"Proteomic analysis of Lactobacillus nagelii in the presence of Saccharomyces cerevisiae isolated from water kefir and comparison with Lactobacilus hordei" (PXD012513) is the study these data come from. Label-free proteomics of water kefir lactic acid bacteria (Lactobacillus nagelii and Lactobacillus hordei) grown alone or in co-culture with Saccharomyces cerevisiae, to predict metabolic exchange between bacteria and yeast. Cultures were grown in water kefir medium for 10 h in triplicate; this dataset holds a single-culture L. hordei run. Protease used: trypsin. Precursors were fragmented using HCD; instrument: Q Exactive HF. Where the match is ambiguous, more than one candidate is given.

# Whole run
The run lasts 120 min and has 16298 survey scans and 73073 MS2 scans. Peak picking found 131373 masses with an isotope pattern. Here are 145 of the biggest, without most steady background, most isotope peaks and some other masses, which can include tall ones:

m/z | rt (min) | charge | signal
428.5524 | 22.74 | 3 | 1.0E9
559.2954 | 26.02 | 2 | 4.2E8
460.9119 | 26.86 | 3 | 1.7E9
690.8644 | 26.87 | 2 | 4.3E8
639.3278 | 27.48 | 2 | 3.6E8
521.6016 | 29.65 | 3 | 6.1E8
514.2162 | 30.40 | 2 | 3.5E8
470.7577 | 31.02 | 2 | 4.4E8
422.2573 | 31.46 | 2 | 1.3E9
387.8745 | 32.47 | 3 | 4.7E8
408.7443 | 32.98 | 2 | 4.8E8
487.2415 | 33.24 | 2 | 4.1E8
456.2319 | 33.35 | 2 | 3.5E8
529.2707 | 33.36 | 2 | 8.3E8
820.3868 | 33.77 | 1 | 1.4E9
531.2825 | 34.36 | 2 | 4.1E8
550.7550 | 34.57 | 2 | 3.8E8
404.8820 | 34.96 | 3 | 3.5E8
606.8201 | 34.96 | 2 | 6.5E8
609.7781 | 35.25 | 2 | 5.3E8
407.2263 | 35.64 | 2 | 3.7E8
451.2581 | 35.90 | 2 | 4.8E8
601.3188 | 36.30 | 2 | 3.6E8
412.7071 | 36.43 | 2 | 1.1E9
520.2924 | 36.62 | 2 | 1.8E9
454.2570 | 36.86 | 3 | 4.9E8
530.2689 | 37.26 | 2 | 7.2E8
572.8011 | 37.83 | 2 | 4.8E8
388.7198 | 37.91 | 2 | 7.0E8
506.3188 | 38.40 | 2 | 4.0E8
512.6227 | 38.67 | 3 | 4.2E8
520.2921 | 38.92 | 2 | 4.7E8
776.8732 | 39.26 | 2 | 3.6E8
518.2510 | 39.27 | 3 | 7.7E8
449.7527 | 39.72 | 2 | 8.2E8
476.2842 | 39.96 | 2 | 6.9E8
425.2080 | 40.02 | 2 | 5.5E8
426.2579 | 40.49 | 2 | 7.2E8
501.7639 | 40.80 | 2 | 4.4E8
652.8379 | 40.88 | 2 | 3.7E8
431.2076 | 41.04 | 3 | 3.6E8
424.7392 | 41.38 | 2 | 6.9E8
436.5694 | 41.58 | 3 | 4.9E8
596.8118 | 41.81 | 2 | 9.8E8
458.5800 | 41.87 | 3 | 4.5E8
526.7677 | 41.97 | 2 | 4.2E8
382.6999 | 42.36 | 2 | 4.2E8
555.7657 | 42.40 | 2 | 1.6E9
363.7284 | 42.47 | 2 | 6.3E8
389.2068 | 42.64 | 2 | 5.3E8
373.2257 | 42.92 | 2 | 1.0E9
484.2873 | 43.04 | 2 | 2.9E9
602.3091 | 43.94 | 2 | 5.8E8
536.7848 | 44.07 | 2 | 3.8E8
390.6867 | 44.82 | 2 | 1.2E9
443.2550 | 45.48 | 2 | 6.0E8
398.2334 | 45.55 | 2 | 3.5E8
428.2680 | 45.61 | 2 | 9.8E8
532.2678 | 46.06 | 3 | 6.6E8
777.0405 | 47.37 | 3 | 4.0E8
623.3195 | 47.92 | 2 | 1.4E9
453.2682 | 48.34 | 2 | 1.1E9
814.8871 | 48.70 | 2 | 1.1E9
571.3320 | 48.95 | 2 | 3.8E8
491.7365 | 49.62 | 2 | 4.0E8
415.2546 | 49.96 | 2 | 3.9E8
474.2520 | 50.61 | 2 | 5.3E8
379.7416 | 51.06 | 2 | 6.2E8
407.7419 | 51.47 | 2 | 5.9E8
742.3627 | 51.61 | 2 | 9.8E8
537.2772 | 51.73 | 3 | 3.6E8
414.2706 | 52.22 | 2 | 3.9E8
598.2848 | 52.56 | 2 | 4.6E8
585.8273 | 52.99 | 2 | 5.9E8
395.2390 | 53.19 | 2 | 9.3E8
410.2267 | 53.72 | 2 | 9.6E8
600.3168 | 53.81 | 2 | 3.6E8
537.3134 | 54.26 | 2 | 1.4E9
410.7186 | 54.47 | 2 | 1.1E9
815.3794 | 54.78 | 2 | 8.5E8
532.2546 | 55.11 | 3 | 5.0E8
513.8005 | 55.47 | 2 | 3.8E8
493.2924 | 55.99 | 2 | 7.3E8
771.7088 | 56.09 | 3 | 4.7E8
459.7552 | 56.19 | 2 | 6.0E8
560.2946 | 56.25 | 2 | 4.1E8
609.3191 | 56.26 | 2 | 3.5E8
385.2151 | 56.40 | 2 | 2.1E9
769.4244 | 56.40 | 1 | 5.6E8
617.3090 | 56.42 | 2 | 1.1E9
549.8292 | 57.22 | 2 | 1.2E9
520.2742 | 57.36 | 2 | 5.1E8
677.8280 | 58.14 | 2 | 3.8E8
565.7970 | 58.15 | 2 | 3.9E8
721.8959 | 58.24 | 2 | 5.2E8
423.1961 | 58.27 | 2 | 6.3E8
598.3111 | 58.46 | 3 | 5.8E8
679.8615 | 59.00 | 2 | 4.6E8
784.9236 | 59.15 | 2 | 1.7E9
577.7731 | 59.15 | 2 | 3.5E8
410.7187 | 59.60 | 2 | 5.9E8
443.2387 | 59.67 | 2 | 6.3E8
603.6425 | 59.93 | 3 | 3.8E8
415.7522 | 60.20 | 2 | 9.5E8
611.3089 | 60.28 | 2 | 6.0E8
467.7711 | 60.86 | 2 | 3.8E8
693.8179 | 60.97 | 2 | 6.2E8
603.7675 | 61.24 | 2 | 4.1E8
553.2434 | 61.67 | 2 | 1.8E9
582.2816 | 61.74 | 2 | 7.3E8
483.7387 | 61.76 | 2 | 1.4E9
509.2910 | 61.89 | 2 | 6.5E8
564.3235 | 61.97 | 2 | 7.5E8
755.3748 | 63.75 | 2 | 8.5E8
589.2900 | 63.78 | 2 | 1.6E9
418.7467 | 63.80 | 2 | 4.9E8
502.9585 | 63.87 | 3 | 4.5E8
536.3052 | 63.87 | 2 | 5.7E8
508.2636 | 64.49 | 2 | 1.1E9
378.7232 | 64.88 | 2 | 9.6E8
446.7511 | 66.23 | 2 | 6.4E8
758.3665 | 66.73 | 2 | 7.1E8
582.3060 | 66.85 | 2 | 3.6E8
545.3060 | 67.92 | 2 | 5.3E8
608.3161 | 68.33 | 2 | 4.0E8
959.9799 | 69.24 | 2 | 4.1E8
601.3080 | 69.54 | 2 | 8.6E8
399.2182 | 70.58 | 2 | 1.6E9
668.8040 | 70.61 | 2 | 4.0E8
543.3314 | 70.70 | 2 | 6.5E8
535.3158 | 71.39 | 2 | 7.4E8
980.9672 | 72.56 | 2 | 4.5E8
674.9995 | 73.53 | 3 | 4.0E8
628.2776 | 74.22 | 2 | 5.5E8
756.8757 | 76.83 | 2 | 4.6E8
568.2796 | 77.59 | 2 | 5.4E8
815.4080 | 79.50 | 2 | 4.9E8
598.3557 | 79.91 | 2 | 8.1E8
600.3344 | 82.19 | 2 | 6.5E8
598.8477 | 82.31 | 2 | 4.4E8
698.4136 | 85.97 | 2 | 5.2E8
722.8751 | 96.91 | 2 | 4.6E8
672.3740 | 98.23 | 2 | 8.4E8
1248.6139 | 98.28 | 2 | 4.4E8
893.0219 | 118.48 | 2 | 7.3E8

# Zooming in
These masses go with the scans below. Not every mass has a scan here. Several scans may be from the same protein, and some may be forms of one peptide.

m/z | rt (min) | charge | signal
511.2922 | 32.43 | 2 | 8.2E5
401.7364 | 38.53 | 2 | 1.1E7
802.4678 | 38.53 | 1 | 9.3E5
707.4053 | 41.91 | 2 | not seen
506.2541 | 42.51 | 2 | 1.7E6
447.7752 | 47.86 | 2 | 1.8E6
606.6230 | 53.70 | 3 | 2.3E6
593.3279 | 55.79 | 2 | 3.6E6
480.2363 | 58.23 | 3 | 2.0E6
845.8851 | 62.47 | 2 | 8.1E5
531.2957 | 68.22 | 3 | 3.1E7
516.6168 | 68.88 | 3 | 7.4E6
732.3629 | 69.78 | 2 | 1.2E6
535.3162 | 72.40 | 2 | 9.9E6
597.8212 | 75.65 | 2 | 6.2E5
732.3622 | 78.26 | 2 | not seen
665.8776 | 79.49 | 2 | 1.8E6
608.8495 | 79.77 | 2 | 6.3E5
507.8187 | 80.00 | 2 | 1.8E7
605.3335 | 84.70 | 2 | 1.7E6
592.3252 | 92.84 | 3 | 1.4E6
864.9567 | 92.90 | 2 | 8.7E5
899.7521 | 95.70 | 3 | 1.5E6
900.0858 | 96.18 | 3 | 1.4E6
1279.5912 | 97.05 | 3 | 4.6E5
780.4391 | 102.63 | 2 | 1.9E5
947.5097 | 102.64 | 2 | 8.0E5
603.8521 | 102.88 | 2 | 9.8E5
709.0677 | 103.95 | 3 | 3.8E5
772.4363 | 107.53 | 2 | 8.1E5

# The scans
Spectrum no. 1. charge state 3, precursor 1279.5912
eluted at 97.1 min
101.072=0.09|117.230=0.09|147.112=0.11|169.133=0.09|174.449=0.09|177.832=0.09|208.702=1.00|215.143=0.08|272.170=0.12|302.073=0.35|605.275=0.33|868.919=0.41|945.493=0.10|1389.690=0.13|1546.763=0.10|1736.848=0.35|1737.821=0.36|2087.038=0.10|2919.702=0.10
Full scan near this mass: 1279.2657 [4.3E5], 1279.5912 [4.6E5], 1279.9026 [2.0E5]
Putative peptide: none found

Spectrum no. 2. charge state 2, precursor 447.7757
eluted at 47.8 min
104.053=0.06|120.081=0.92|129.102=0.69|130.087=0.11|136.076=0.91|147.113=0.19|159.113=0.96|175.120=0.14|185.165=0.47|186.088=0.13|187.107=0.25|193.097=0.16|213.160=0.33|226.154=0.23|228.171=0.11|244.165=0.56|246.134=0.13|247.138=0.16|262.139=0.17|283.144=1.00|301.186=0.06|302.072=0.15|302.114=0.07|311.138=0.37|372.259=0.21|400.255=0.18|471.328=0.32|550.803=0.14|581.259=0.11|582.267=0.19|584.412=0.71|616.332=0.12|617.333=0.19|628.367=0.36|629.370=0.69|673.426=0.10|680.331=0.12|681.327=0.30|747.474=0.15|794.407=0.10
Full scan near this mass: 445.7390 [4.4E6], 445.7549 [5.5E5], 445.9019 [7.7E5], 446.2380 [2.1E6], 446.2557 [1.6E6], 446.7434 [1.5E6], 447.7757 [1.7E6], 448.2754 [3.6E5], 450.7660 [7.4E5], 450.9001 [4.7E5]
Putative peptide: FYIVKPK [firm]
Ions assigned:
104.053=0.06 = n/a|120.081=0.92 = immonium F|129.102=0.69 = y1-H2O|130.087=0.11 = y1-NH3|136.076=0.91 = immonium Y|147.113=0.19 = y1|159.113=0.96 = n/a|175.120=0.14 = n/a|185.165=0.47 = int IV-CO|186.088=0.13 = n/a|187.107=0.25 = n/a|193.097=0.16 = n/a|213.160=0.33 = int IV|226.154=0.23 = y2-H2O|228.171=0.11 = int VK|244.165=0.56 = y2|246.134=0.13 = n/a|247.138=0.16 = n/a|262.139=0.17 = n/a|283.144=1.00 = a2|301.186=0.06 = n/a|302.072=0.15 = n/a|302.114=0.07 = n/a|311.138=0.37 = b2|372.259=0.21 = y3|400.255=0.18 = n/a|471.328=0.32 = y4|550.803=0.14 = n/a|581.259=0.11 = n/a|582.267=0.19 = n/a|584.412=0.71 = y5|616.332=0.12 = n/a|617.333=0.19 = n/a|628.367=0.36 = n/a|629.370=0.69 = n/a|673.426=0.10 = n/a|680.331=0.12 = n/a|681.327=0.30 = n/a|747.474=0.15 = y6|794.407=0.10 = n/a

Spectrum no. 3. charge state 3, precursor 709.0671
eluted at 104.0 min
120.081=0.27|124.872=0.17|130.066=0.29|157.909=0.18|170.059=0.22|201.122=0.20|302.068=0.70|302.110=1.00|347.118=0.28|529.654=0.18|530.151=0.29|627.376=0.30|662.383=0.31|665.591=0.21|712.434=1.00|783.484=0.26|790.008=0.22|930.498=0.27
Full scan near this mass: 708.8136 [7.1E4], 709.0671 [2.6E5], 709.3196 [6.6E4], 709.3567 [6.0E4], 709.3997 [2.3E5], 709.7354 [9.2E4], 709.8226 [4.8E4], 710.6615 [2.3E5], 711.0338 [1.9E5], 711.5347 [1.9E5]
Putative peptide: KASQLVTDSLADIAPILNQK [tentative]
Ions assigned:
120.081=0.27 = n/a|124.872=0.17 = n/a|130.066=0.29 = n/a|157.909=0.18 = n/a|170.059=0.22 = n/a|201.122=0.20 = n/a|302.068=0.70 = n/a|302.110=1.00 = n/a|347.118=0.28 = n/a|529.654=0.18 = n/a|530.151=0.29 = n/a|627.376=0.30 = b6|662.383=0.31 = n/a|665.591=0.21 = n/a|712.434=1.00 = y6|783.484=0.26 = y7|790.008=0.22 = n/a|930.498=0.27 = b9

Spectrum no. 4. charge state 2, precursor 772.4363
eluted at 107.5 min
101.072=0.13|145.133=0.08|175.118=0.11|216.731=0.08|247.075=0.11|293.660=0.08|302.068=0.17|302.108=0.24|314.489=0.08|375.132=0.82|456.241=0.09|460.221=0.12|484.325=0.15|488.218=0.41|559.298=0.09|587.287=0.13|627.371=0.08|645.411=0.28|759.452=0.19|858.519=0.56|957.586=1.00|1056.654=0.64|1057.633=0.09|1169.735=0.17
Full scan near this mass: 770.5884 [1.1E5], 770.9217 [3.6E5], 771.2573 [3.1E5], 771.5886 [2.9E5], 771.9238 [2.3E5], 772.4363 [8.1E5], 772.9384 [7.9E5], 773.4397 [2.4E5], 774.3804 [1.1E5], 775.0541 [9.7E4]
Putative peptide: MDQLVVVNPIFIR [firm]
Ions assigned:
101.072=0.13 = immonium Q|145.133=0.08 = n/a|175.118=0.11 = y1|216.731=0.08 = n/a|247.075=0.11 = b2|293.660=0.08 = n/a|302.068=0.17 = n/a|302.108=0.24 = n/a|314.489=0.08 = n/a|375.132=0.82 = b3|456.241=0.09 = int DQLV|460.221=0.12 = a4|484.325=0.15 = n/a|488.218=0.41 = b4|559.298=0.09 = n/a|587.287=0.13 = b5|627.371=0.08 = n/a|645.411=0.28 = y5|759.452=0.19 = y6|858.519=0.56 = y7|957.586=1.00 = y8|1056.654=0.64 = y9|1057.633=0.09 = n/a|1169.735=0.17 = y10

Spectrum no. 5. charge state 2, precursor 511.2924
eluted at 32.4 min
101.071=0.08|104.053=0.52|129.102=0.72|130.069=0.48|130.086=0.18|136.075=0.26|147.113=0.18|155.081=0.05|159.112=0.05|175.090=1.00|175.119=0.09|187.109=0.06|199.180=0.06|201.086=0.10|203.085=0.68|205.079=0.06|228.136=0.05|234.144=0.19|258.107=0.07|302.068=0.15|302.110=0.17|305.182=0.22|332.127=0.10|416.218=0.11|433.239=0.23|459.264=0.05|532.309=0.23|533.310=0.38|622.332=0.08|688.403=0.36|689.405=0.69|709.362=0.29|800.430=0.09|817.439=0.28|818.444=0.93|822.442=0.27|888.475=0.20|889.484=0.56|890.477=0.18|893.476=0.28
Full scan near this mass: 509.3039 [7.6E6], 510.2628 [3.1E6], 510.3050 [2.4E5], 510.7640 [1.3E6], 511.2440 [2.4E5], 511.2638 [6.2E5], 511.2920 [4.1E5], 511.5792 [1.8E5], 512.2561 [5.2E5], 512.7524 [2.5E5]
Putative peptide: KALSYAVNR [good]
Ions assigned:
101.071=0.08 = n/a|104.053=0.52 = n/a|129.102=0.72 = n/a|130.069=0.48 = n/a|130.086=0.18 = n/a|136.075=0.26 = immonium Y|147.113=0.18 = n/a|155.081=0.05 = n/a|159.112=0.05 = n/a|175.090=1.00 = n/a|175.119=0.09 = y1|187.109=0.06 = n/a|199.180=0.06 = n/a|201.086=0.10 = n/a|203.085=0.68 = n/a|205.079=0.06 = n/a|228.136=0.05 = n/a|234.144=0.19 = n/a|258.107=0.07 = n/a|302.068=0.15 = n/a|302.110=0.17 = n/a|305.182=0.22 = n/a|332.127=0.10 = n/a|416.218=0.11 = n/a|433.239=0.23 = n/a|459.264=0.05 = y4|532.309=0.23 = n/a|533.310=0.38 = n/a|622.332=0.08 = y5|688.403=0.36 = n/a|689.405=0.69 = n/a|709.362=0.29 = y6|800.430=0.09 = n/a|817.439=0.28 = n/a|818.444=0.93 = n/a|822.442=0.27 = y7|888.475=0.20 = n/a|889.484=0.56 = n/a|890.477=0.18 = n/a|893.476=0.28 = y8
Likely also present: MAEGVVQSAK, 2+, precursor 510.26. Ions: y1 147.11, b2 203.09, y3 305.18, b3 332.13, y4 433.24, y5 532.31, y8 817.44, y9 888.48

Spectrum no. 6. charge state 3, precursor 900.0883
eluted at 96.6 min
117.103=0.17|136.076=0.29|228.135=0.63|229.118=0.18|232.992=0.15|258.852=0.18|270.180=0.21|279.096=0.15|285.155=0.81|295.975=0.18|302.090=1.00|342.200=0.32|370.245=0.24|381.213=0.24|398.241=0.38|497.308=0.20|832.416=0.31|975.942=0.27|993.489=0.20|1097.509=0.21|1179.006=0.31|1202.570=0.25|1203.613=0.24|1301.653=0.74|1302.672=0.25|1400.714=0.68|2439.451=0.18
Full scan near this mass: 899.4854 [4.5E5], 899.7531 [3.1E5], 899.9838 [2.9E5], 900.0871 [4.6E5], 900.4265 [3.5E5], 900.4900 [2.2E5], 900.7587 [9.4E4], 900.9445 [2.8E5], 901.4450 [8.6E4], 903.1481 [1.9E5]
Putative peptide: LDLYNQDLDDEDRVPASWTEFR via the M+1 peak [tentative]
Ions assigned:
117.103=0.17 = n/a|136.076=0.29 = immonium Y|228.135=0.63 = n/a|229.118=0.18 = b2|232.992=0.15 = n/a|258.852=0.18 = n/a|270.180=0.21 = n/a|279.096=0.15 = n/a|285.155=0.81 = n/a|295.975=0.18 = n/a|302.090=1.00 = n/a|342.200=0.32 = b3|370.245=0.24 = n/a|381.213=0.24 = n/a|398.241=0.38 = n/a|497.308=0.20 = n/a|832.416=0.31 = n/a|975.942=0.27 = y16++|993.489=0.20 = y8|1097.509=0.21 = n/a|1179.006=0.31 = n/a|1202.570=0.25 = n/a|1203.613=0.24 = n/a|1301.653=0.74 = n/a|1302.672=0.25 = n/a|1400.714=0.68 = n/a|2439.451=0.18 = n/a

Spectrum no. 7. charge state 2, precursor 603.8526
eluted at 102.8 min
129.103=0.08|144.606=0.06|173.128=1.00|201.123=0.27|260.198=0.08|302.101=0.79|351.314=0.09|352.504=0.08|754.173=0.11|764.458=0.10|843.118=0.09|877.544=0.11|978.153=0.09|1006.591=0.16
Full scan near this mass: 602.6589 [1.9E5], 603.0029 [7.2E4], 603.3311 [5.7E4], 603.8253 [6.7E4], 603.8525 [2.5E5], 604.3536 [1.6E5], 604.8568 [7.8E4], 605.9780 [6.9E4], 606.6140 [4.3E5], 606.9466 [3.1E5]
Putative peptide: SLELYEVILK [good]
Ions assigned:
129.103=0.08 = y1-H2O|144.606=0.06 = n/a|173.128=1.00 = a2|201.123=0.27 = b2|260.198=0.08 = y2|302.101=0.79 = n/a|351.314=0.09 = n/a|352.504=0.08 = n/a|754.173=0.11 = n/a|764.458=0.10 = y6|843.118=0.09 = n/a|877.544=0.11 = y7|978.153=0.09 = n/a|1006.591=0.16 = y8

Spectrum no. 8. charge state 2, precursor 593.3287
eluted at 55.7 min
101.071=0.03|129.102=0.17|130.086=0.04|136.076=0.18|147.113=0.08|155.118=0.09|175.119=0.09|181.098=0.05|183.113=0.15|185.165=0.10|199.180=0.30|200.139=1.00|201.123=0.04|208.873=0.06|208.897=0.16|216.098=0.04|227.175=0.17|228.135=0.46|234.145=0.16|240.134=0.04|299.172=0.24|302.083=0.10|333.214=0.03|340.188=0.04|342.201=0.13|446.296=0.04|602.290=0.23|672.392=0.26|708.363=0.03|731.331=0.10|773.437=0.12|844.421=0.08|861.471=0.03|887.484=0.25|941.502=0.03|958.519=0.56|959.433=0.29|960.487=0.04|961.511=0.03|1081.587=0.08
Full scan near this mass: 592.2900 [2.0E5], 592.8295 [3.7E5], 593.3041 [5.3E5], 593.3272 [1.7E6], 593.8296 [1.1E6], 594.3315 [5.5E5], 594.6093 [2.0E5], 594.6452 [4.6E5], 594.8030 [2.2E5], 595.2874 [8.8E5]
Putative peptide: NLANTPELVSK [firm]
Ions assigned:
101.071=0.03 = n/a|129.102=0.17 = y1-H2O|130.086=0.04 = y1-NH3|136.076=0.18 = n/a|147.113=0.08 = y1|155.118=0.09 = n/a|175.119=0.09 = n/a|181.098=0.05 = n/a|183.113=0.15 = n/a|185.165=0.10 = n/a|199.180=0.30 = n/a|200.139=1.00 = a2|201.123=0.04 = n/a|208.873=0.06 = n/a|208.897=0.16 = n/a|216.098=0.04 = int NT|227.175=0.17 = n/a|228.135=0.46 = b2|234.145=0.16 = y2|240.134=0.04 = n/a|299.172=0.24 = b3|302.083=0.10 = n/a|333.214=0.03 = y3|340.188=0.04 = int PEL|342.201=0.13 = int ELV|446.296=0.04 = y4|602.290=0.23 = n/a|672.392=0.26 = y6|708.363=0.03 = n/a|731.331=0.10 = n/a|773.437=0.12 = y7|844.421=0.08 = n/a|861.471=0.03 = n/a|887.484=0.25 = y8|941.502=0.03 = y9-NH3|958.519=0.56 = y9|959.433=0.29 = n/a|960.487=0.04 = n/a|961.511=0.03 = n/a|1081.587=0.08 = n/a

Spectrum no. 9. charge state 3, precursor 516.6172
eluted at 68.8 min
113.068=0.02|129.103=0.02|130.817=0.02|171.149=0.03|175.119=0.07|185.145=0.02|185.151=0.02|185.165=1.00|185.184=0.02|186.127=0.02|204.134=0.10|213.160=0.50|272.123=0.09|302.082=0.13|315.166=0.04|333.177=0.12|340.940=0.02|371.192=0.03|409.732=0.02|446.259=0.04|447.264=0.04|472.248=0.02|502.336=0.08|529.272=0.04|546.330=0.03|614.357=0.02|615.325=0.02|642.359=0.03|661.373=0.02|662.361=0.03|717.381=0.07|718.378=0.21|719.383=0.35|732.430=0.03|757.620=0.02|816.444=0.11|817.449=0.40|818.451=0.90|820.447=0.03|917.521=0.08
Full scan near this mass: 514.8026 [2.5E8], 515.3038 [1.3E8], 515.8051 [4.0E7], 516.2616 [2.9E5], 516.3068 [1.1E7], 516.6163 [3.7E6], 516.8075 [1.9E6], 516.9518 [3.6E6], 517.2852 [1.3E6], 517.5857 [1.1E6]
Putative peptide: no peptide assigned

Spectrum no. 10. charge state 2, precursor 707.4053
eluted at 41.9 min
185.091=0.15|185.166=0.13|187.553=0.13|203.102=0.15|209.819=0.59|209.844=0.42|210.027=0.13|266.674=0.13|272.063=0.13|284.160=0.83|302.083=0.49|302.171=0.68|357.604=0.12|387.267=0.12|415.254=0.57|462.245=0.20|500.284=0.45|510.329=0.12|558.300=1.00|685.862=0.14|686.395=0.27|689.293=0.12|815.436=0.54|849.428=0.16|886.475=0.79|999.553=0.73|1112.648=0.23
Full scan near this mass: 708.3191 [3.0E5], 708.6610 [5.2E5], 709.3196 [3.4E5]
Putative peptide: TTVILAEKPSQAR [firm]
Ions assigned:
185.091=0.15 = b2-H2O|185.166=0.13 = n/a|187.553=0.13 = n/a|203.102=0.15 = b2|209.819=0.59 = n/a|209.844=0.42 = n/a|210.027=0.13 = n/a|266.674=0.13 = n/a|272.063=0.13 = n/a|284.160=0.83 = b3-H2O|302.083=0.49 = n/a|302.171=0.68 = b3|357.604=0.12 = n/a|387.267=0.12 = n/a|415.254=0.57 = b4|462.245=0.20 = n/a|500.284=0.45 = y9++|510.329=0.12 = b5-H2O|558.300=1.00 = y5|685.862=0.14 = n/a|686.395=0.27 = y6|689.293=0.12 = n/a|815.436=0.54 = y7|849.428=0.16 = n/a|886.475=0.79 = y8|999.553=0.73 = y9|1112.648=0.23 = y10

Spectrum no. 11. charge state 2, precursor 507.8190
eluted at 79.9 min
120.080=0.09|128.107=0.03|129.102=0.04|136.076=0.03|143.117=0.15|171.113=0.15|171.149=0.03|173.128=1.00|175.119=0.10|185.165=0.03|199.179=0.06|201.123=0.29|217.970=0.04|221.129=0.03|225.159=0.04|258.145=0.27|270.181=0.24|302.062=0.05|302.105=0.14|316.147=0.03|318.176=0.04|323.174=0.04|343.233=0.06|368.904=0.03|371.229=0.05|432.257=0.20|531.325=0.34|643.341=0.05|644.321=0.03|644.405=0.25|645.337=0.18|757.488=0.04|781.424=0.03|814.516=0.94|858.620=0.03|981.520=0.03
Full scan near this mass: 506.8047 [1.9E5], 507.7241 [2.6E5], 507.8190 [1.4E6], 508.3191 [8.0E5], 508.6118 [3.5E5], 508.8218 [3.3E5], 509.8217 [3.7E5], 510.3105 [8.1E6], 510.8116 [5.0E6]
Putative peptide: TVGLIVGSLR [firm]
Ions assigned:
120.080=0.09 = n/a|128.107=0.03 = n/a|129.102=0.04 = n/a|136.076=0.03 = n/a|143.117=0.15 = int GL-CO|171.113=0.15 = int GL|171.149=0.03 = n/a|173.128=1.00 = a2|175.119=0.10 = y1|185.165=0.03 = n/a|199.179=0.06 = n/a|201.123=0.29 = b2|217.970=0.04 = n/a|221.129=0.03 = n/a|225.159=0.04 = n/a|258.145=0.27 = b3|270.181=0.24 = int VGL|302.062=0.05 = n/a|302.105=0.14 = n/a|316.147=0.03 = n/a|318.176=0.04 = n/a|323.174=0.04 = n/a|343.233=0.06 = a4|368.904=0.03 = n/a|371.229=0.05 = b4|432.257=0.20 = y4|531.325=0.34 = y5|643.341=0.05 = n/a|644.321=0.03 = n/a|644.405=0.25 = y6|645.337=0.18 = n/a|757.488=0.04 = y7|781.424=0.03 = n/a|814.516=0.94 = y8|858.620=0.03 = n/a|981.520=0.03 = n/a

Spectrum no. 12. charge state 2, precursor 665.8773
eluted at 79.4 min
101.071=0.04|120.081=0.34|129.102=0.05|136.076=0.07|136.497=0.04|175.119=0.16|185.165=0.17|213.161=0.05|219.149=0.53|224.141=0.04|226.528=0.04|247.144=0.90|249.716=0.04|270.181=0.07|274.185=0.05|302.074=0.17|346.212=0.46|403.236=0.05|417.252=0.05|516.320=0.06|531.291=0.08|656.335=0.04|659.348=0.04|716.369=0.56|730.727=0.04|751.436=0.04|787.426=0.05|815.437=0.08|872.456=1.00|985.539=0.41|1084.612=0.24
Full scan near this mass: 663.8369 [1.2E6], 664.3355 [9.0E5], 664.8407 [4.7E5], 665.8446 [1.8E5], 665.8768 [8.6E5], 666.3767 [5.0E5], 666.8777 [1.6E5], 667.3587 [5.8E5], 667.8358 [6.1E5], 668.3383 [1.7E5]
Putative peptide: FVVLGVGQVQER [firm]
Ions assigned:
101.071=0.04 = immonium Q|120.081=0.34 = immonium F|129.102=0.05 = n/a|136.076=0.07 = n/a|136.497=0.04 = n/a|175.119=0.16 = y1|185.165=0.17 = int VL-CO|213.161=0.05 = int VL|219.149=0.53 = a2|224.141=0.04 = n/a|226.528=0.04 = n/a|247.144=0.90 = b2|249.716=0.04 = n/a|270.181=0.07 = int VLG|274.185=0.05 = n/a|302.074=0.17 = n/a|346.212=0.46 = b3|403.236=0.05 = n/a|417.252=0.05 = n/a|516.320=0.06 = b5|531.291=0.08 = y4|656.335=0.04 = n/a|659.348=0.04 = y5|716.369=0.56 = y6|730.727=0.04 = n/a|751.436=0.04 = n/a|787.426=0.05 = n/a|815.437=0.08 = y7|872.456=1.00 = y8|985.539=0.41 = y9|1084.612=0.24 = y10

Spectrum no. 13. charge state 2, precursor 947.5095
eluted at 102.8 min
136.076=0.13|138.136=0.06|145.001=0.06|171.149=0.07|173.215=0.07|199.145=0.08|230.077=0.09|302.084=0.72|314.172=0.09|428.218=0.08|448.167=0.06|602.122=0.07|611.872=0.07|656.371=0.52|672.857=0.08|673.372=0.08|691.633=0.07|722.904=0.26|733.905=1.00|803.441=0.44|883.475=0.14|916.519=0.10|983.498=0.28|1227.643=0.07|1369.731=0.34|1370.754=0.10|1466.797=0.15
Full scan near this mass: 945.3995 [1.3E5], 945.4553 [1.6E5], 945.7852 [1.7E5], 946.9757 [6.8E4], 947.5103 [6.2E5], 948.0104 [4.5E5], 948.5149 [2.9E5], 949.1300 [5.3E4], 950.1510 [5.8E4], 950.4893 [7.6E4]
Putative peptide: VVDNPPENLIFPGIVDR [good]
Ions assigned:
136.076=0.13 = n/a|138.136=0.06 = n/a|145.001=0.06 = n/a|171.149=0.07 = a2|173.215=0.07 = n/a|199.145=0.08 = b2|230.077=0.09 = int DN|302.084=0.72 = n/a|314.172=0.09 = b3|428.218=0.08 = b4|448.167=0.06 = n/a|602.122=0.07 = n/a|611.872=0.07 = n/a|656.371=0.52 = y6|672.857=0.08 = n/a|673.372=0.08 = n/a|691.633=0.07 = n/a|722.904=0.26 = n/a|733.905=1.00 = y13++|803.441=0.44 = y7|883.475=0.14 = n/a|916.519=0.10 = y8|983.498=0.28 = n/a|1227.643=0.07 = n/a|1369.731=0.34 = y12|1370.754=0.10 = n/a|1466.797=0.15 = y13

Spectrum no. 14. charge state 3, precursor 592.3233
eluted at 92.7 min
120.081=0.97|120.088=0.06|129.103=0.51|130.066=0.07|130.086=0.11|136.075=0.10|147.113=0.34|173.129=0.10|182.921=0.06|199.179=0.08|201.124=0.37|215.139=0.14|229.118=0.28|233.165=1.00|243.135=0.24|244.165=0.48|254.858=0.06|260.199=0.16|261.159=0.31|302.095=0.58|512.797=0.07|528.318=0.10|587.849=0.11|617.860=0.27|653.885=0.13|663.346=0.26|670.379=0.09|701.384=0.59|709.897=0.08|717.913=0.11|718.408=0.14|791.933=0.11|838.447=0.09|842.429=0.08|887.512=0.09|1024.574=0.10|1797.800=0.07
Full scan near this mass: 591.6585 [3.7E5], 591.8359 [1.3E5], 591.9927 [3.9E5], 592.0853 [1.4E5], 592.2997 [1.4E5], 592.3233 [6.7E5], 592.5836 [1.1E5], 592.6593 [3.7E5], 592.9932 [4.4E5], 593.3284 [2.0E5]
Putative peptide: unidentified

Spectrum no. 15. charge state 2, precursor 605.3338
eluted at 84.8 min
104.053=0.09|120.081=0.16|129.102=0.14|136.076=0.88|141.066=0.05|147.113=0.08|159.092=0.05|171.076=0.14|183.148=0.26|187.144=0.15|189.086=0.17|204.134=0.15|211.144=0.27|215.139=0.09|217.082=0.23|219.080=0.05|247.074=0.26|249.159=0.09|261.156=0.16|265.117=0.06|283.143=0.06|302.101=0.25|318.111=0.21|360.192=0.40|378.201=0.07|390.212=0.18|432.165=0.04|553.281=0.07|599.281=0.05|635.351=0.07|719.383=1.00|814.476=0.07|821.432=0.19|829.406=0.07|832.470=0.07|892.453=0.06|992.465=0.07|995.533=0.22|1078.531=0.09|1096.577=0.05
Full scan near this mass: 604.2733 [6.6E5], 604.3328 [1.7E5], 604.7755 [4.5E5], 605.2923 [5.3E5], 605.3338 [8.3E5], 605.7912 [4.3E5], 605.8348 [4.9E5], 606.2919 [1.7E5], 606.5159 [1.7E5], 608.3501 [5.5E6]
Putative peptide: ITYIPNFVSR [good]
Ions assigned:
104.053=0.09 = n/a|120.081=0.16 = immonium F|129.102=0.14 = n/a|136.076=0.88 = immonium Y|141.066=0.05 = n/a|147.113=0.08 = n/a|159.092=0.05 = n/a|171.076=0.14 = n/a|183.148=0.26 = int IP-CO|187.144=0.15 = a2|189.086=0.17 = n/a|204.134=0.15 = n/a|211.144=0.27 = int IP|215.139=0.09 = b2|217.082=0.23 = n/a|219.080=0.05 = n/a|247.074=0.26 = n/a|249.159=0.09 = n/a|261.156=0.16 = n/a|265.117=0.06 = int TY|283.143=0.06 = n/a|302.101=0.25 = n/a|318.111=0.21 = n/a|360.192=0.40 = y6++|378.201=0.07 = b3|390.212=0.18 = n/a|432.165=0.04 = n/a|553.281=0.07 = n/a|599.281=0.05 = n/a|635.351=0.07 = n/a|719.383=1.00 = y6|814.476=0.07 = n/a|821.432=0.19 = n/a|829.406=0.07 = n/a|832.470=0.07 = y7|892.453=0.06 = n/a|992.465=0.07 = n/a|995.533=0.22 = y8|1078.531=0.09 = n/a|1096.577=0.05 = y9
Likely also present: MDAAWNFINK, 2+, precursor 605.29. Ions: y1 147.11, b2 247.07, y2 261.16, b3 318.11, y5 635.35, y6 821.43, y9 1078.53

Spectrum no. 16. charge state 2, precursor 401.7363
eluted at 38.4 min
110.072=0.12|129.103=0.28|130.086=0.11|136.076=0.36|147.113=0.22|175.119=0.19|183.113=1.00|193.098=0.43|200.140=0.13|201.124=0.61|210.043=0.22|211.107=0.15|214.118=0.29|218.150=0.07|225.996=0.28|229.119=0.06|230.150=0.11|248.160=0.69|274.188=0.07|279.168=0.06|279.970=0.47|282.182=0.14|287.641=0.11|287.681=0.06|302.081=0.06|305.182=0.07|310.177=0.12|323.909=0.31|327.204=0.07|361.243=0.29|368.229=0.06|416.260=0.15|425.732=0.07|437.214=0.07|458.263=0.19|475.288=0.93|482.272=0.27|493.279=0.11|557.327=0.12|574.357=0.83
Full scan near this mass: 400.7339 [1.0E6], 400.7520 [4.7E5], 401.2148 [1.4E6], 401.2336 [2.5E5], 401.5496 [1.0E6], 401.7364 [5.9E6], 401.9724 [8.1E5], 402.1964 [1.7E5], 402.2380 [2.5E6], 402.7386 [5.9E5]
Putative peptide: EVVNITK [good]
Ions assigned:
110.072=0.12 = n/a|129.103=0.28 = y1-H2O|130.086=0.11 = y1-NH3|136.076=0.36 = n/a|147.113=0.22 = y1|175.119=0.19 = n/a|183.113=1.00 = n/a|193.098=0.43 = n/a|200.140=0.13 = n/a|201.124=0.61 = a2|210.043=0.22 = n/a|211.107=0.15 = b2-H2O|214.118=0.29 = int VN|218.150=0.07 = n/a|225.996=0.28 = n/a|229.119=0.06 = b2|230.150=0.11 = y2-H2O|248.160=0.69 = y2|274.188=0.07 = n/a|279.168=0.06 = y5-NH3++|279.970=0.47 = n/a|282.182=0.14 = n/a|287.641=0.11 = n/a|287.681=0.06 = y5++|302.081=0.06 = n/a|305.182=0.07 = n/a|310.177=0.12 = b3-H2O|323.909=0.31 = n/a|327.204=0.07 = int VNI|361.243=0.29 = y3|368.229=0.06 = n/a|416.260=0.15 = n/a|425.732=0.07 = n/a|437.214=0.07 = n/a|458.263=0.19 = y4-NH3|475.288=0.93 = y4|482.272=0.27 = n/a|493.279=0.11 = n/a|557.327=0.12 = y5-NH3|574.357=0.83 = y5

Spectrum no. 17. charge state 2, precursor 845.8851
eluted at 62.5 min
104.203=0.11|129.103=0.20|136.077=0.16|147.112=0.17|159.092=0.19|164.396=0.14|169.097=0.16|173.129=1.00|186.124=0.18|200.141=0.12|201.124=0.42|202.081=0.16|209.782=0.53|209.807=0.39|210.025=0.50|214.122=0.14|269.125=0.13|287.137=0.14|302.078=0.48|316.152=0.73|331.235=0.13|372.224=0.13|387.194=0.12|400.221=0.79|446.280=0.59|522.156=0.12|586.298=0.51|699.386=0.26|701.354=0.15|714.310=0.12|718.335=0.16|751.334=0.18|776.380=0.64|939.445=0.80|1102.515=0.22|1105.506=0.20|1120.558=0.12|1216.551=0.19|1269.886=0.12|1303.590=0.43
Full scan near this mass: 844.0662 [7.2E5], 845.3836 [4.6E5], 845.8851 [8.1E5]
Putative peptide: SLDASNYYSEDNLAK via the M+1 peak [firm]
Ions assigned:
104.203=0.11 = n/a|129.103=0.20 = y1-H2O|136.077=0.16 = immonium Y|147.112=0.17 = y1|159.092=0.19 = n/a|164.396=0.14 = n/a|169.097=0.16 = n/a|173.129=1.00 = a2|186.124=0.18 = n/a|200.141=0.12 = y2-H2O|201.124=0.42 = b2|202.081=0.16 = int SN|209.782=0.53 = n/a|209.807=0.39 = n/a|210.025=0.50 = n/a|214.122=0.14 = n/a|269.125=0.13 = n/a|287.137=0.14 = n/a|302.078=0.48 = n/a|316.152=0.73 = b3|331.235=0.13 = y3|372.224=0.13 = n/a|387.194=0.12 = n/a|400.221=0.79 = n/a|446.280=0.59 = n/a|522.156=0.12 = n/a|586.298=0.51 = n/a|699.386=0.26 = n/a|701.354=0.15 = n/a|714.310=0.12 = n/a|718.335=0.16 = n/a|751.334=0.18 = b7|776.380=0.64 = y7|939.445=0.80 = y8|1102.515=0.22 = y9|1105.506=0.20 = n/a|1120.558=0.12 = n/a|1216.551=0.19 = y10|1269.886=0.12 = n/a|1303.590=0.43 = y11

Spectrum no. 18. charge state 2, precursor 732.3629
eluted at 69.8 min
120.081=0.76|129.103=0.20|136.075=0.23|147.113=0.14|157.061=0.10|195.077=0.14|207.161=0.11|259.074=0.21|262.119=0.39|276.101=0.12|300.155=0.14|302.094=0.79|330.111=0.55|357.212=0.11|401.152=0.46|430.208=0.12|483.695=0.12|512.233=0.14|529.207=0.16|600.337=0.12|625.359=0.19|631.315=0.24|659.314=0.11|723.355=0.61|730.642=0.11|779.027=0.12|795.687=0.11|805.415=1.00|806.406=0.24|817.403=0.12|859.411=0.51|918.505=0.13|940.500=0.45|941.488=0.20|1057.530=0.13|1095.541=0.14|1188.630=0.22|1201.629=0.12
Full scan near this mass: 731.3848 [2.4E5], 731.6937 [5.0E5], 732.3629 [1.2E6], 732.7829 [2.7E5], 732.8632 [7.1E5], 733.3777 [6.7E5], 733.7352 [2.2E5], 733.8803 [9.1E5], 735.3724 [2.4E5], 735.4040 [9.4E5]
Putative peptide: QM[Oxidation]AAQLPEGFEVK [good]
Ions assigned:
120.081=0.76 = immonium F|129.103=0.20 = y1-H2O|136.075=0.23 = n/a|147.113=0.14 = y1|157.061=0.10 = n/a|195.077=0.14 = n/a|207.161=0.11 = n/a|259.074=0.21 = b2-NH3|262.119=0.39 = n/a|276.101=0.12 = b2|300.155=0.14 = n/a|302.094=0.79 = n/a|330.111=0.55 = b3-NH3|357.212=0.11 = y3-H2O|401.152=0.46 = b4-NH3|430.208=0.12 = n/a|483.695=0.12 = n/a|512.233=0.14 = n/a|529.207=0.16 = b5-NH3|600.337=0.12 = n/a|625.359=0.19 = n/a|631.315=0.24 = n/a|659.314=0.11 = b6|723.355=0.61 = p-H2O++|730.642=0.11 = n/a|779.027=0.12 = n/a|795.687=0.11 = n/a|805.415=1.00 = y7|806.406=0.24 = n/a|817.403=0.12 = n/a|859.411=0.51 = n/a|918.505=0.13 = y8|940.500=0.45 = n/a|941.488=0.20 = n/a|1057.530=0.13 = n/a|1095.541=0.14 = n/a|1188.630=0.22 = y11|1201.629=0.12 = n/a

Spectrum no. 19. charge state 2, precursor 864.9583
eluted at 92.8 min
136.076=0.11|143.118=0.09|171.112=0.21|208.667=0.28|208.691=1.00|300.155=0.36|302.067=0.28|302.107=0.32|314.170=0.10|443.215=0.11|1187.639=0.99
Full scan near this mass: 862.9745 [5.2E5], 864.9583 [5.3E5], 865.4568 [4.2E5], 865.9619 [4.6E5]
Putative peptide: AVELEPLLTSPEMTAK [tentative]
Ions assigned:
136.076=0.11 = n/a|143.118=0.09 = a2|171.112=0.21 = b2|208.667=0.28 = n/a|208.691=1.00 = n/a|300.155=0.36 = b3|302.067=0.28 = n/a|302.107=0.32 = n/a|314.170=0.10 = n/a|443.215=0.11 = n/a|1187.639=0.99 = y11

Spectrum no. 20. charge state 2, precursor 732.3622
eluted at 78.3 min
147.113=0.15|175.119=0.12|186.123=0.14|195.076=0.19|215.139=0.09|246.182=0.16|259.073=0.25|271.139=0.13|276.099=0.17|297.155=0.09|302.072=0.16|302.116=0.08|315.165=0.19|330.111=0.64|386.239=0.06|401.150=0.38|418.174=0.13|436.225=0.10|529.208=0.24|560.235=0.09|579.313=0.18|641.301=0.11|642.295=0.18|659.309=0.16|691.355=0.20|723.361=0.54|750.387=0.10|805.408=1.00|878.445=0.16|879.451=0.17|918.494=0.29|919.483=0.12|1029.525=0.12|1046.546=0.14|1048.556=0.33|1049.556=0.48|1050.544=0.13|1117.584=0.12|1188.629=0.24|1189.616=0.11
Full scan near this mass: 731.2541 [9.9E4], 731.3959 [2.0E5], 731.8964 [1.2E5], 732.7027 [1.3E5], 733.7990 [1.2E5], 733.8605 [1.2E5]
Same precursor as scan 18, but 8 min later. The peaks in common include scan 18's b2, b6, y1, y7, y8 and y11.
Putative peptide: QM[Oxidation]AAQLPEGFEVK [firm]
Ions assigned:
147.113=0.15 = y1|175.119=0.12 = n/a|186.123=0.14 = n/a|195.076=0.19 = n/a|215.139=0.09 = n/a|246.182=0.16 = y2|259.073=0.25 = b2-NH3|271.139=0.13 = int AAQ|276.099=0.17 = b2|297.155=0.09 = n/a|302.072=0.16 = n/a|302.116=0.08 = n/a|315.165=0.19 = n/a|330.111=0.64 = b3-NH3|386.239=0.06 = n/a|401.150=0.38 = b4-NH3|418.174=0.13 = b4|436.225=0.10 = n/a|529.208=0.24 = b5-NH3|560.235=0.09 = int PEGFE|579.313=0.18 = y5|641.301=0.11 = b6-H2O|642.295=0.18 = b6-NH3|659.309=0.16 = b6|691.355=0.20 = n/a|723.361=0.54 = p-H2O++|750.387=0.10 = n/a|805.408=1.00 = y7|878.445=0.16 = n/a|879.451=0.17 = n/a|918.494=0.29 = y8|919.483=0.12 = n/a|1029.525=0.12 = y9-NH3|1046.546=0.14 = y9|1048.556=0.33 = n/a|1049.556=0.48 = n/a|1050.544=0.13 = n/a|1117.584=0.12 = y10|1188.629=0.24 = y11|1189.616=0.11 = n/a

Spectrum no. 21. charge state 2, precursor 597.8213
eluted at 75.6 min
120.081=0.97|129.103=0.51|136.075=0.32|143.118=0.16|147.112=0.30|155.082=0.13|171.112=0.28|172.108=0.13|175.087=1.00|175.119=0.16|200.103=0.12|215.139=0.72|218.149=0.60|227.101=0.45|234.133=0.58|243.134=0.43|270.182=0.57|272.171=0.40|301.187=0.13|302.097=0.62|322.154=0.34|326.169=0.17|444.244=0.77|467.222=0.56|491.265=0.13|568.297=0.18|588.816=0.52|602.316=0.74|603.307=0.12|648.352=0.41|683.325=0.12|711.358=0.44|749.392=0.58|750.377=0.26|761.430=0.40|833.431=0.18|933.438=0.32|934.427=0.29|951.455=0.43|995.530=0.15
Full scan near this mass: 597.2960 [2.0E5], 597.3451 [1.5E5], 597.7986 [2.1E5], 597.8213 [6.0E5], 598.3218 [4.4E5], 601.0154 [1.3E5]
Putative peptide: QASFLSETLAK [firm]
Ions assigned:
120.081=0.97 = immonium F|129.103=0.51 = y1-H2O|136.075=0.32 = n/a|143.118=0.16 = n/a|147.112=0.30 = y1|155.082=0.13 = n/a|171.112=0.28 = n/a|172.108=0.13 = a2|175.087=1.00 = n/a|175.119=0.16 = n/a|200.103=0.12 = b2|215.139=0.72 = n/a|218.149=0.60 = y2|227.101=0.45 = n/a|234.133=0.58 = n/a|243.134=0.43 = n/a|270.182=0.57 = n/a|272.171=0.40 = n/a|301.187=0.13 = n/a|302.097=0.62 = n/a|322.154=0.34 = n/a|326.169=0.17 = n/a|444.244=0.77 = n/a|467.222=0.56 = n/a|491.265=0.13 = n/a|568.297=0.18 = n/a|588.816=0.52 = p-H2O++|602.316=0.74 = n/a|603.307=0.12 = n/a|648.352=0.41 = y6|683.325=0.12 = n/a|711.358=0.44 = n/a|749.392=0.58 = n/a|750.377=0.26 = n/a|761.430=0.40 = y7|833.431=0.18 = n/a|933.438=0.32 = n/a|934.427=0.29 = n/a|951.455=0.43 = n/a|995.530=0.15 = y9

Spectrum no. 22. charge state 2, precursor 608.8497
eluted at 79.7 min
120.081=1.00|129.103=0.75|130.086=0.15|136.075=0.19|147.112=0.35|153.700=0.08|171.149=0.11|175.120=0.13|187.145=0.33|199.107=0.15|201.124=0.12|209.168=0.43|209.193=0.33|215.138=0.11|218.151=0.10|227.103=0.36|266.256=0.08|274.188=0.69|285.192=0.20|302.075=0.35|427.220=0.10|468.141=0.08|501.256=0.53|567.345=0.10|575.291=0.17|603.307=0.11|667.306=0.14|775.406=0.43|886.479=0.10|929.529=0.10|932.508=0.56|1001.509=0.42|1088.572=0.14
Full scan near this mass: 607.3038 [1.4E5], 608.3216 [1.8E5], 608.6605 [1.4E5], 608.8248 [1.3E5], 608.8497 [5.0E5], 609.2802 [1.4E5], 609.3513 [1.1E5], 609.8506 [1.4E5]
Putative peptide: KGVPDFIELAK [fair]
Ions assigned:
120.081=1.00 = immonium F|129.103=0.75 = y1-H2O|130.086=0.15 = y1-NH3|136.075=0.19 = n/a|147.112=0.35 = y1|153.700=0.08 = n/a|171.149=0.11 = n/a|175.120=0.13 = n/a|187.145=0.33 = n/a|199.107=0.15 = n/a|201.124=0.12 = y2-NH3|209.168=0.43 = n/a|209.193=0.33 = n/a|215.138=0.11 = n/a|218.151=0.10 = y2|227.103=0.36 = n/a|266.256=0.08 = n/a|274.188=0.69 = n/a|285.192=0.20 = b3|302.075=0.35 = n/a|427.220=0.10 = n/a|468.141=0.08 = n/a|501.256=0.53 = n/a|567.345=0.10 = n/a|575.291=0.17 = n/a|603.307=0.11 = n/a|667.306=0.14 = n/a|775.406=0.43 = n/a|886.479=0.10 = b8|929.529=0.10 = n/a|932.508=0.56 = y8|1001.509=0.42 = n/a|1088.572=0.14 = n/a

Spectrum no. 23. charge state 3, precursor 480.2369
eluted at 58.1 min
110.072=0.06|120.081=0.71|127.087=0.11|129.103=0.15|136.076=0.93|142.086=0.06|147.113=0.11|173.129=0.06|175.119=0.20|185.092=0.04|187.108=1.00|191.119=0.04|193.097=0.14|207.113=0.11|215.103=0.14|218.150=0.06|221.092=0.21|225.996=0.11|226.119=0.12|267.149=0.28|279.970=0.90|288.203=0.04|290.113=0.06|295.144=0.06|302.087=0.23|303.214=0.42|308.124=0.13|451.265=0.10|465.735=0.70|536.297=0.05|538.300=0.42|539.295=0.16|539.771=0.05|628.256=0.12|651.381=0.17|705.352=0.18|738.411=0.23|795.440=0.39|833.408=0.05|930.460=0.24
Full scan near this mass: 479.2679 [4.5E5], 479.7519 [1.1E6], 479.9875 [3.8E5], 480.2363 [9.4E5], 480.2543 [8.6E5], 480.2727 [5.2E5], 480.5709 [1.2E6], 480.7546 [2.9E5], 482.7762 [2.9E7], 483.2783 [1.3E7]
Putative peptide: DVFFPQGTEDKR [good]
Ions assigned:
110.072=0.06 = n/a|120.081=0.71 = immonium F|127.087=0.11 = n/a|129.103=0.15 = n/a|136.076=0.93 = n/a|142.086=0.06 = n/a|147.113=0.11 = n/a|173.129=0.06 = n/a|175.119=0.20 = y1|185.092=0.04 = n/a|187.108=1.00 = a2|191.119=0.04 = n/a|193.097=0.14 = n/a|207.113=0.11 = n/a|215.103=0.14 = b2|218.150=0.06 = n/a|221.092=0.21 = n/a|225.996=0.11 = n/a|226.119=0.12 = n/a|267.149=0.28 = n/a|279.970=0.90 = n/a|288.203=0.04 = n/a|290.113=0.06 = n/a|295.144=0.06 = n/a|302.087=0.23 = n/a|303.214=0.42 = y2|308.124=0.13 = n/a|451.265=0.10 = n/a|465.735=0.70 = y8++|536.297=0.05 = n/a|538.300=0.42 = n/a|539.295=0.16 = n/a|539.771=0.05 = n/a|628.256=0.12 = int PQGTED|651.381=0.17 = n/a|705.352=0.18 = y6|738.411=0.23 = n/a|795.440=0.39 = n/a|833.408=0.05 = y7|930.460=0.24 = y8
Likely also present: YGSLSYIR, 2+, precursor 479.75. Ions: b2 221.09, y2 288.20, b3 308.12, y3 451.27, y4 538.30, y5 651.38, y6 738.41, y7 795.44

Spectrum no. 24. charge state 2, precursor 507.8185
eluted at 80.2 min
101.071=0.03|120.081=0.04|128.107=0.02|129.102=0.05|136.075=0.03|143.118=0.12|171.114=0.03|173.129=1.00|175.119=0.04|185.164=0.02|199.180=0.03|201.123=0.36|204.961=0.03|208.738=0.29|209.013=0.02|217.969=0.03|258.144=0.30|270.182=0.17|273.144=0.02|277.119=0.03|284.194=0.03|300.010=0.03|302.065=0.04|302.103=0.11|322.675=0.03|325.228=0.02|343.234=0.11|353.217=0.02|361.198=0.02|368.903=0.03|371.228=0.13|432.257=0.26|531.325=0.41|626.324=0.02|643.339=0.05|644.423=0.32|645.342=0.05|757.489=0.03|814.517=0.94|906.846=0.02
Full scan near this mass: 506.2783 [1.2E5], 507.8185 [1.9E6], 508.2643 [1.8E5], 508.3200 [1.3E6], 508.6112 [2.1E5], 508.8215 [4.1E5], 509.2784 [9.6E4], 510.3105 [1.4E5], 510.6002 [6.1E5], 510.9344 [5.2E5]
The same precursor as scan 11 and at about the same time. The peaks in common include scan 11's b2, b3, b4, y1, y4, y5, y7 and y8.
Putative peptide: TVGLIVGSLR [firm]
Ions assigned:
101.071=0.03 = n/a|120.081=0.04 = n/a|128.107=0.02 = n/a|129.102=0.05 = n/a|136.075=0.03 = n/a|143.118=0.12 = int GL-CO|171.114=0.03 = int GL|173.129=1.00 = a2|175.119=0.04 = y1|185.164=0.02 = n/a|199.180=0.03 = n/a|201.123=0.36 = b2|204.961=0.03 = n/a|208.738=0.29 = n/a|209.013=0.02 = n/a|217.969=0.03 = n/a|258.144=0.30 = b3|270.182=0.17 = int VGL|273.144=0.02 = n/a|277.119=0.03 = n/a|284.194=0.03 = int GLI|300.010=0.03 = n/a|302.065=0.04 = n/a|302.103=0.11 = n/a|322.675=0.03 = n/a|325.228=0.02 = n/a|343.234=0.11 = a4|353.217=0.02 = b4-H2O|361.198=0.02 = n/a|368.903=0.03 = n/a|371.228=0.13 = b4|432.257=0.26 = y4|531.325=0.41 = y5|626.324=0.02 = n/a|643.339=0.05 = n/a|644.423=0.32 = n/a|645.342=0.05 = n/a|757.489=0.03 = y7|814.517=0.94 = y8|906.846=0.02 = n/a

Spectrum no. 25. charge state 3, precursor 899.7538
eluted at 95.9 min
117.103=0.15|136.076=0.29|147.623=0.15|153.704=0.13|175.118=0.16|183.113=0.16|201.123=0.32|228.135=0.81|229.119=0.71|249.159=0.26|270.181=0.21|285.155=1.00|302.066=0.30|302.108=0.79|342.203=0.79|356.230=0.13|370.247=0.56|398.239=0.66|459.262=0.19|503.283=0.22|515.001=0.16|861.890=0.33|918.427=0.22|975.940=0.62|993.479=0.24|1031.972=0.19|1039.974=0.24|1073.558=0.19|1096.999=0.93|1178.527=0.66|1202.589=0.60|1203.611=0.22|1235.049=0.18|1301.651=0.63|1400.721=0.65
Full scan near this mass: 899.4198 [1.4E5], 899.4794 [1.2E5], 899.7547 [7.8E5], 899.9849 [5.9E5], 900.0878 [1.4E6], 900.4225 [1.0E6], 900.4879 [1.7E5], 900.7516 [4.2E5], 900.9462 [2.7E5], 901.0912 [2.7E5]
Putative peptide: LDLYNQDLDDEDRVPASWTEFR [good]
Ions assigned:
117.103=0.15 = n/a|136.076=0.29 = immonium Y|147.623=0.15 = n/a|153.704=0.13 = n/a|175.118=0.16 = y1|183.113=0.16 = n/a|201.123=0.32 = a2|228.135=0.81 = n/a|229.119=0.71 = b2|249.159=0.26 = n/a|270.181=0.21 = n/a|285.155=1.00 = n/a|302.066=0.30 = n/a|302.108=0.79 = n/a|342.203=0.79 = b3|356.230=0.13 = n/a|370.247=0.56 = n/a|398.239=0.66 = n/a|459.262=0.19 = n/a|503.283=0.22 = n/a|515.001=0.16 = n/a|861.890=0.33 = y14++|918.427=0.22 = y15++|975.940=0.62 = y16++|993.479=0.24 = y8|1031.972=0.19 = n/a|1039.974=0.24 = y17++|1073.558=0.19 = n/a|1096.999=0.93 = y18++|1178.527=0.66 = y19++|1202.589=0.60 = n/a|1203.611=0.22 = n/a|1235.049=0.18 = n/a|1301.651=0.63 = n/a|1400.721=0.65 = n/a
Likely also present: VQGIVVEQLDVDAADVK, 2+, precursor 899.48. Ions: b2 228.14, b3 285.16, b4 398.24, y5 503.28, y11 1202.59, y12 1301.65, y13 1400.72

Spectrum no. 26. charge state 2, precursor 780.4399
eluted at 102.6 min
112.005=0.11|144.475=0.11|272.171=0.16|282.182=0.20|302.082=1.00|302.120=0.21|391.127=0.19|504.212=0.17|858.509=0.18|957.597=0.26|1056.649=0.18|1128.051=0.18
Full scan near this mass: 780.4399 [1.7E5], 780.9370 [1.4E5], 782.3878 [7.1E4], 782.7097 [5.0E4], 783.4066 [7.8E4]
Against scan 4, the neutral mass is about 16.01 Da heavier. Shared peaks include that scan's y7, y8 and y9.
Putative peptide: M[Oxidation]DQLVVVNPIFIR [good]
Ions assigned:
112.005=0.11 = n/a|144.475=0.11 = n/a|272.171=0.16 = n/a|282.182=0.20 = n/a|302.082=1.00 = n/a|302.120=0.21 = n/a|391.127=0.19 = b3|504.212=0.17 = b4|858.509=0.18 = y7|957.597=0.26 = y8|1056.649=0.18 = y9|1128.051=0.18 = n/a

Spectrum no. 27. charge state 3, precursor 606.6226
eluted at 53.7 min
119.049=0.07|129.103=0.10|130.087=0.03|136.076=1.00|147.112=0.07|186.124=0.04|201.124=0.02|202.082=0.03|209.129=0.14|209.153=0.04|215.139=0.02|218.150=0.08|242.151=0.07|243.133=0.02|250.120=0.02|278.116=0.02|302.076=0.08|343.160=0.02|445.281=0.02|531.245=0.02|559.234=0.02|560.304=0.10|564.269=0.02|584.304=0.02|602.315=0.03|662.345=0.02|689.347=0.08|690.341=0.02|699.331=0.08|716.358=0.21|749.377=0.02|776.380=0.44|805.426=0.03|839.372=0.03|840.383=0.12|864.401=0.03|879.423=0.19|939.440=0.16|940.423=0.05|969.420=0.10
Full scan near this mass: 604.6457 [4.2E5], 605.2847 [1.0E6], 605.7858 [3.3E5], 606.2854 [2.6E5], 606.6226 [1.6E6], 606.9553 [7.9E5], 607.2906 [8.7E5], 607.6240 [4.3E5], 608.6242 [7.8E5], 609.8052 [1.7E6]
Putative peptide: KSLDASNYYSEDNLAK [firm]
Ions assigned:
119.049=0.07 = n/a|129.103=0.10 = y1-H2O|130.087=0.03 = y1-NH3|136.076=1.00 = immonium Y|147.112=0.07 = y1|186.124=0.04 = n/a|201.124=0.02 = y2-NH3|202.082=0.03 = int SN|209.129=0.14 = n/a|209.153=0.04 = n/a|215.139=0.02 = n/a|218.150=0.08 = y2|242.151=0.07 = n/a|243.133=0.02 = n/a|250.120=0.02 = int NY-CO|278.116=0.02 = int NY|302.076=0.08 = n/a|343.160=0.02 = int DNL|445.281=0.02 = y4|531.245=0.02 = n/a|559.234=0.02 = n/a|560.304=0.10 = y5|564.269=0.02 = n/a|584.304=0.02 = b6-H2O|602.315=0.03 = b6|662.345=0.02 = n/a|689.347=0.08 = y6|690.341=0.02 = n/a|699.331=0.08 = b7-NH3|716.358=0.21 = b7|749.377=0.02 = n/a|776.380=0.44 = y7|805.426=0.03 = n/a|839.372=0.03 = n/a|840.383=0.12 = n/a|864.401=0.03 = n/a|879.423=0.19 = b8|939.440=0.16 = y8|940.423=0.05 = n/a|969.420=0.10 = n/a

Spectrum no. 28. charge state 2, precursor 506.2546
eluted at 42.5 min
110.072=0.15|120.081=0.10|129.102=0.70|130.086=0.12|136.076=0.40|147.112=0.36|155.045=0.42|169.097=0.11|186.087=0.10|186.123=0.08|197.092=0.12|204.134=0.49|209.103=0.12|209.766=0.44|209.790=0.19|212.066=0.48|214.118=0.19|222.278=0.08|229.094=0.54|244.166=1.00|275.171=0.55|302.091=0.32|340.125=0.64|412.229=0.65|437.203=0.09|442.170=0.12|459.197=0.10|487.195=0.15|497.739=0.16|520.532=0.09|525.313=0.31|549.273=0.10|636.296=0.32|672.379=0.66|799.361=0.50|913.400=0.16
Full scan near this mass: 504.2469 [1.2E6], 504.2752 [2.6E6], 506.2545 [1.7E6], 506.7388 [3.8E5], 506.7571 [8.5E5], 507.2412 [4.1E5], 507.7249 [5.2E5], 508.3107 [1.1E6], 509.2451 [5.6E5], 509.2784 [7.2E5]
Putative peptide: no reliable match

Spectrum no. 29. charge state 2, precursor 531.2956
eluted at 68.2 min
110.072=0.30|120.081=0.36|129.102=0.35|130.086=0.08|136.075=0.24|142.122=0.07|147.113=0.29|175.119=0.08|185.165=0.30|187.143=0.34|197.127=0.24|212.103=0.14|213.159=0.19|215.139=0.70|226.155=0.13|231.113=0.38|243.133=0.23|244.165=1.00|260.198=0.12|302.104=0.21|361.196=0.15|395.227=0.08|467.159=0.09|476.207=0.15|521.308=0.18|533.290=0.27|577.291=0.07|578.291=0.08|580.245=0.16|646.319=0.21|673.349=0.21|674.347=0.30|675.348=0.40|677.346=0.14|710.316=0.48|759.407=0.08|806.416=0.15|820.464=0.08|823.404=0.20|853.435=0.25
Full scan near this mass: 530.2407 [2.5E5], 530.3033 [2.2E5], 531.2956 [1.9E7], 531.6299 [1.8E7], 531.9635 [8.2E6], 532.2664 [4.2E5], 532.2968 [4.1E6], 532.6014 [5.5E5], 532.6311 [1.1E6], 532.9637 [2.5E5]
Putative peptide: no reliable match

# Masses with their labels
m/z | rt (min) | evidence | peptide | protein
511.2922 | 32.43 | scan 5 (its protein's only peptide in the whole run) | KALSYAVNR | Peptide ABC transporter substrate-binding protein (A0A3S6QMI3) (rests on one peptide)
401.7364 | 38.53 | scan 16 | EVVNITK | -
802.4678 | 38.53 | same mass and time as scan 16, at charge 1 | EVVNITK | -
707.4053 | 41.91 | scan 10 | TTVILAEKPSQAR | DNA topoisomerase (A0A3S6QZ23)
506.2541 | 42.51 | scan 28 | not assigned | -
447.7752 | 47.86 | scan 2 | FYIVKPK | DNA topoisomerase (A0A3S6QZ23)
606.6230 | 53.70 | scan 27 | KSLDASNYYSEDNLAK | Glycosyltransferase (A0A3Q8CCR7)
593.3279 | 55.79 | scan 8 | NLANTPELVSK | Glycosyltransferase (A0A3Q8CCR7)
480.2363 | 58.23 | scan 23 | DVFFPQGTEDKR | Glycosyltransferase (A0A3Q8CCR7)
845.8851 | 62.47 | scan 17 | SLDASNYYSEDNLAK via the M+1 peak | Glycosyltransferase (A0A3Q8CCR7)
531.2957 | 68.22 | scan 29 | not assigned | -
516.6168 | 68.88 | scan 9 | not assigned | -
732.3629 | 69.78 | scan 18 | QM[Oxidation]AAQLPEGFEVK | NADPH-dependent FMN reductase (A0A3S6QLP1)
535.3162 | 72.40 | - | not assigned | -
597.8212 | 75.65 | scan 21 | QASFLSETLAK | Malonate decarboxylase subunit alpha (A0A3Q8CK19)
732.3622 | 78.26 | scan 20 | QM[Oxidation]AAQLPEGFEVK | NADPH-dependent FMN reductase (A0A3S6QLP1)
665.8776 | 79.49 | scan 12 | FVVLGVGQVQER | Glycosyltransferase (A0A3Q8CCR7)
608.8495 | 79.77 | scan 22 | KGVPDFIELAK (uncertain) | Glycosyltransferase (A0A3Q8CCR7), if the peptide is right
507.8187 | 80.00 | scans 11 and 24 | TVGLIVGSLR | NADPH-dependent FMN reductase (A0A3S6QLP1)
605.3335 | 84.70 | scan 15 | ITYIPNFVSR | Glycosyltransferase (A0A3Q8CCR7)
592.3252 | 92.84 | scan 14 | not assigned | -
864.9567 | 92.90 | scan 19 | AVELEPLLTSPEMTAK (uncertain) | DNA topoisomerase (A0A3S6QZ23), if the peptide is right
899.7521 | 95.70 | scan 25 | LDLYNQDLDDEDRVPASWTEFR | NADPH-dependent FMN reductase (A0A3S6QLP1)
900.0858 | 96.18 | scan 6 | LDLYNQDLDDEDRVPASWTEFR via the M+1 peak (uncertain) | NADPH-dependent FMN reductase (A0A3S6QLP1), if the peptide is right
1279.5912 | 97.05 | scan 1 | not assigned | -
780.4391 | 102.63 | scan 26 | M[Oxidation]DQLVVVNPIFIR | Glycosyltransferase (A0A3Q8CCR7)
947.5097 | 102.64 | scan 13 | VVDNPPENLIFPGIVDR | Glycosyltransferase (A0A3Q8CCR7)
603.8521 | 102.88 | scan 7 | SLELYEVILK | Glycosyltransferase (A0A3Q8CCR7)
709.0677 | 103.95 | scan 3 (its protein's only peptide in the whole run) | KASQLVTDSLADIAPILNQK (uncertain) | Gamma-carboxymuconolactone decarboxylase (A0A3S6QWM4), if the peptide is right (rests on one peptide)
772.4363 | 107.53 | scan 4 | MDQLVVVNPIFIR | Glycosyltransferase (A0A3Q8CCR7)

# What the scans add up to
- Scans 2 and 10: 2 peptides of DNA topoisomerase (BSQ50_12230, A0A3S6QZ23, Liquorilactobacillus nagelii). These scans cover residues 2-14 and 645-651 of its 711 residues. Scan 19 may belong here too.
- Scans 4, 7, 8, 12, 13, 15, 17, 23, 26 and 27: 9 peptides of Glycosyltransferase (BSQ49_08735, A0A3Q8CCR7, Liquorilactobacillus hordei). These scans cover residues 107-119, 131-152, 165-176, 215-231, 271-280, 298-308 and 312-327 of its 341 residues. Scan 22 may belong here too.
- Scans 11, 18, 20, 24 and 25: 3 peptides of NADPH-dependent FMN reductase (BSQ49_00510, A0A3S6QLP1, Liquorilactobacillus hordei). These scans cover residues 4-13, 24-36 and 43-64 of its 184 residues. Scan 6 may belong here too.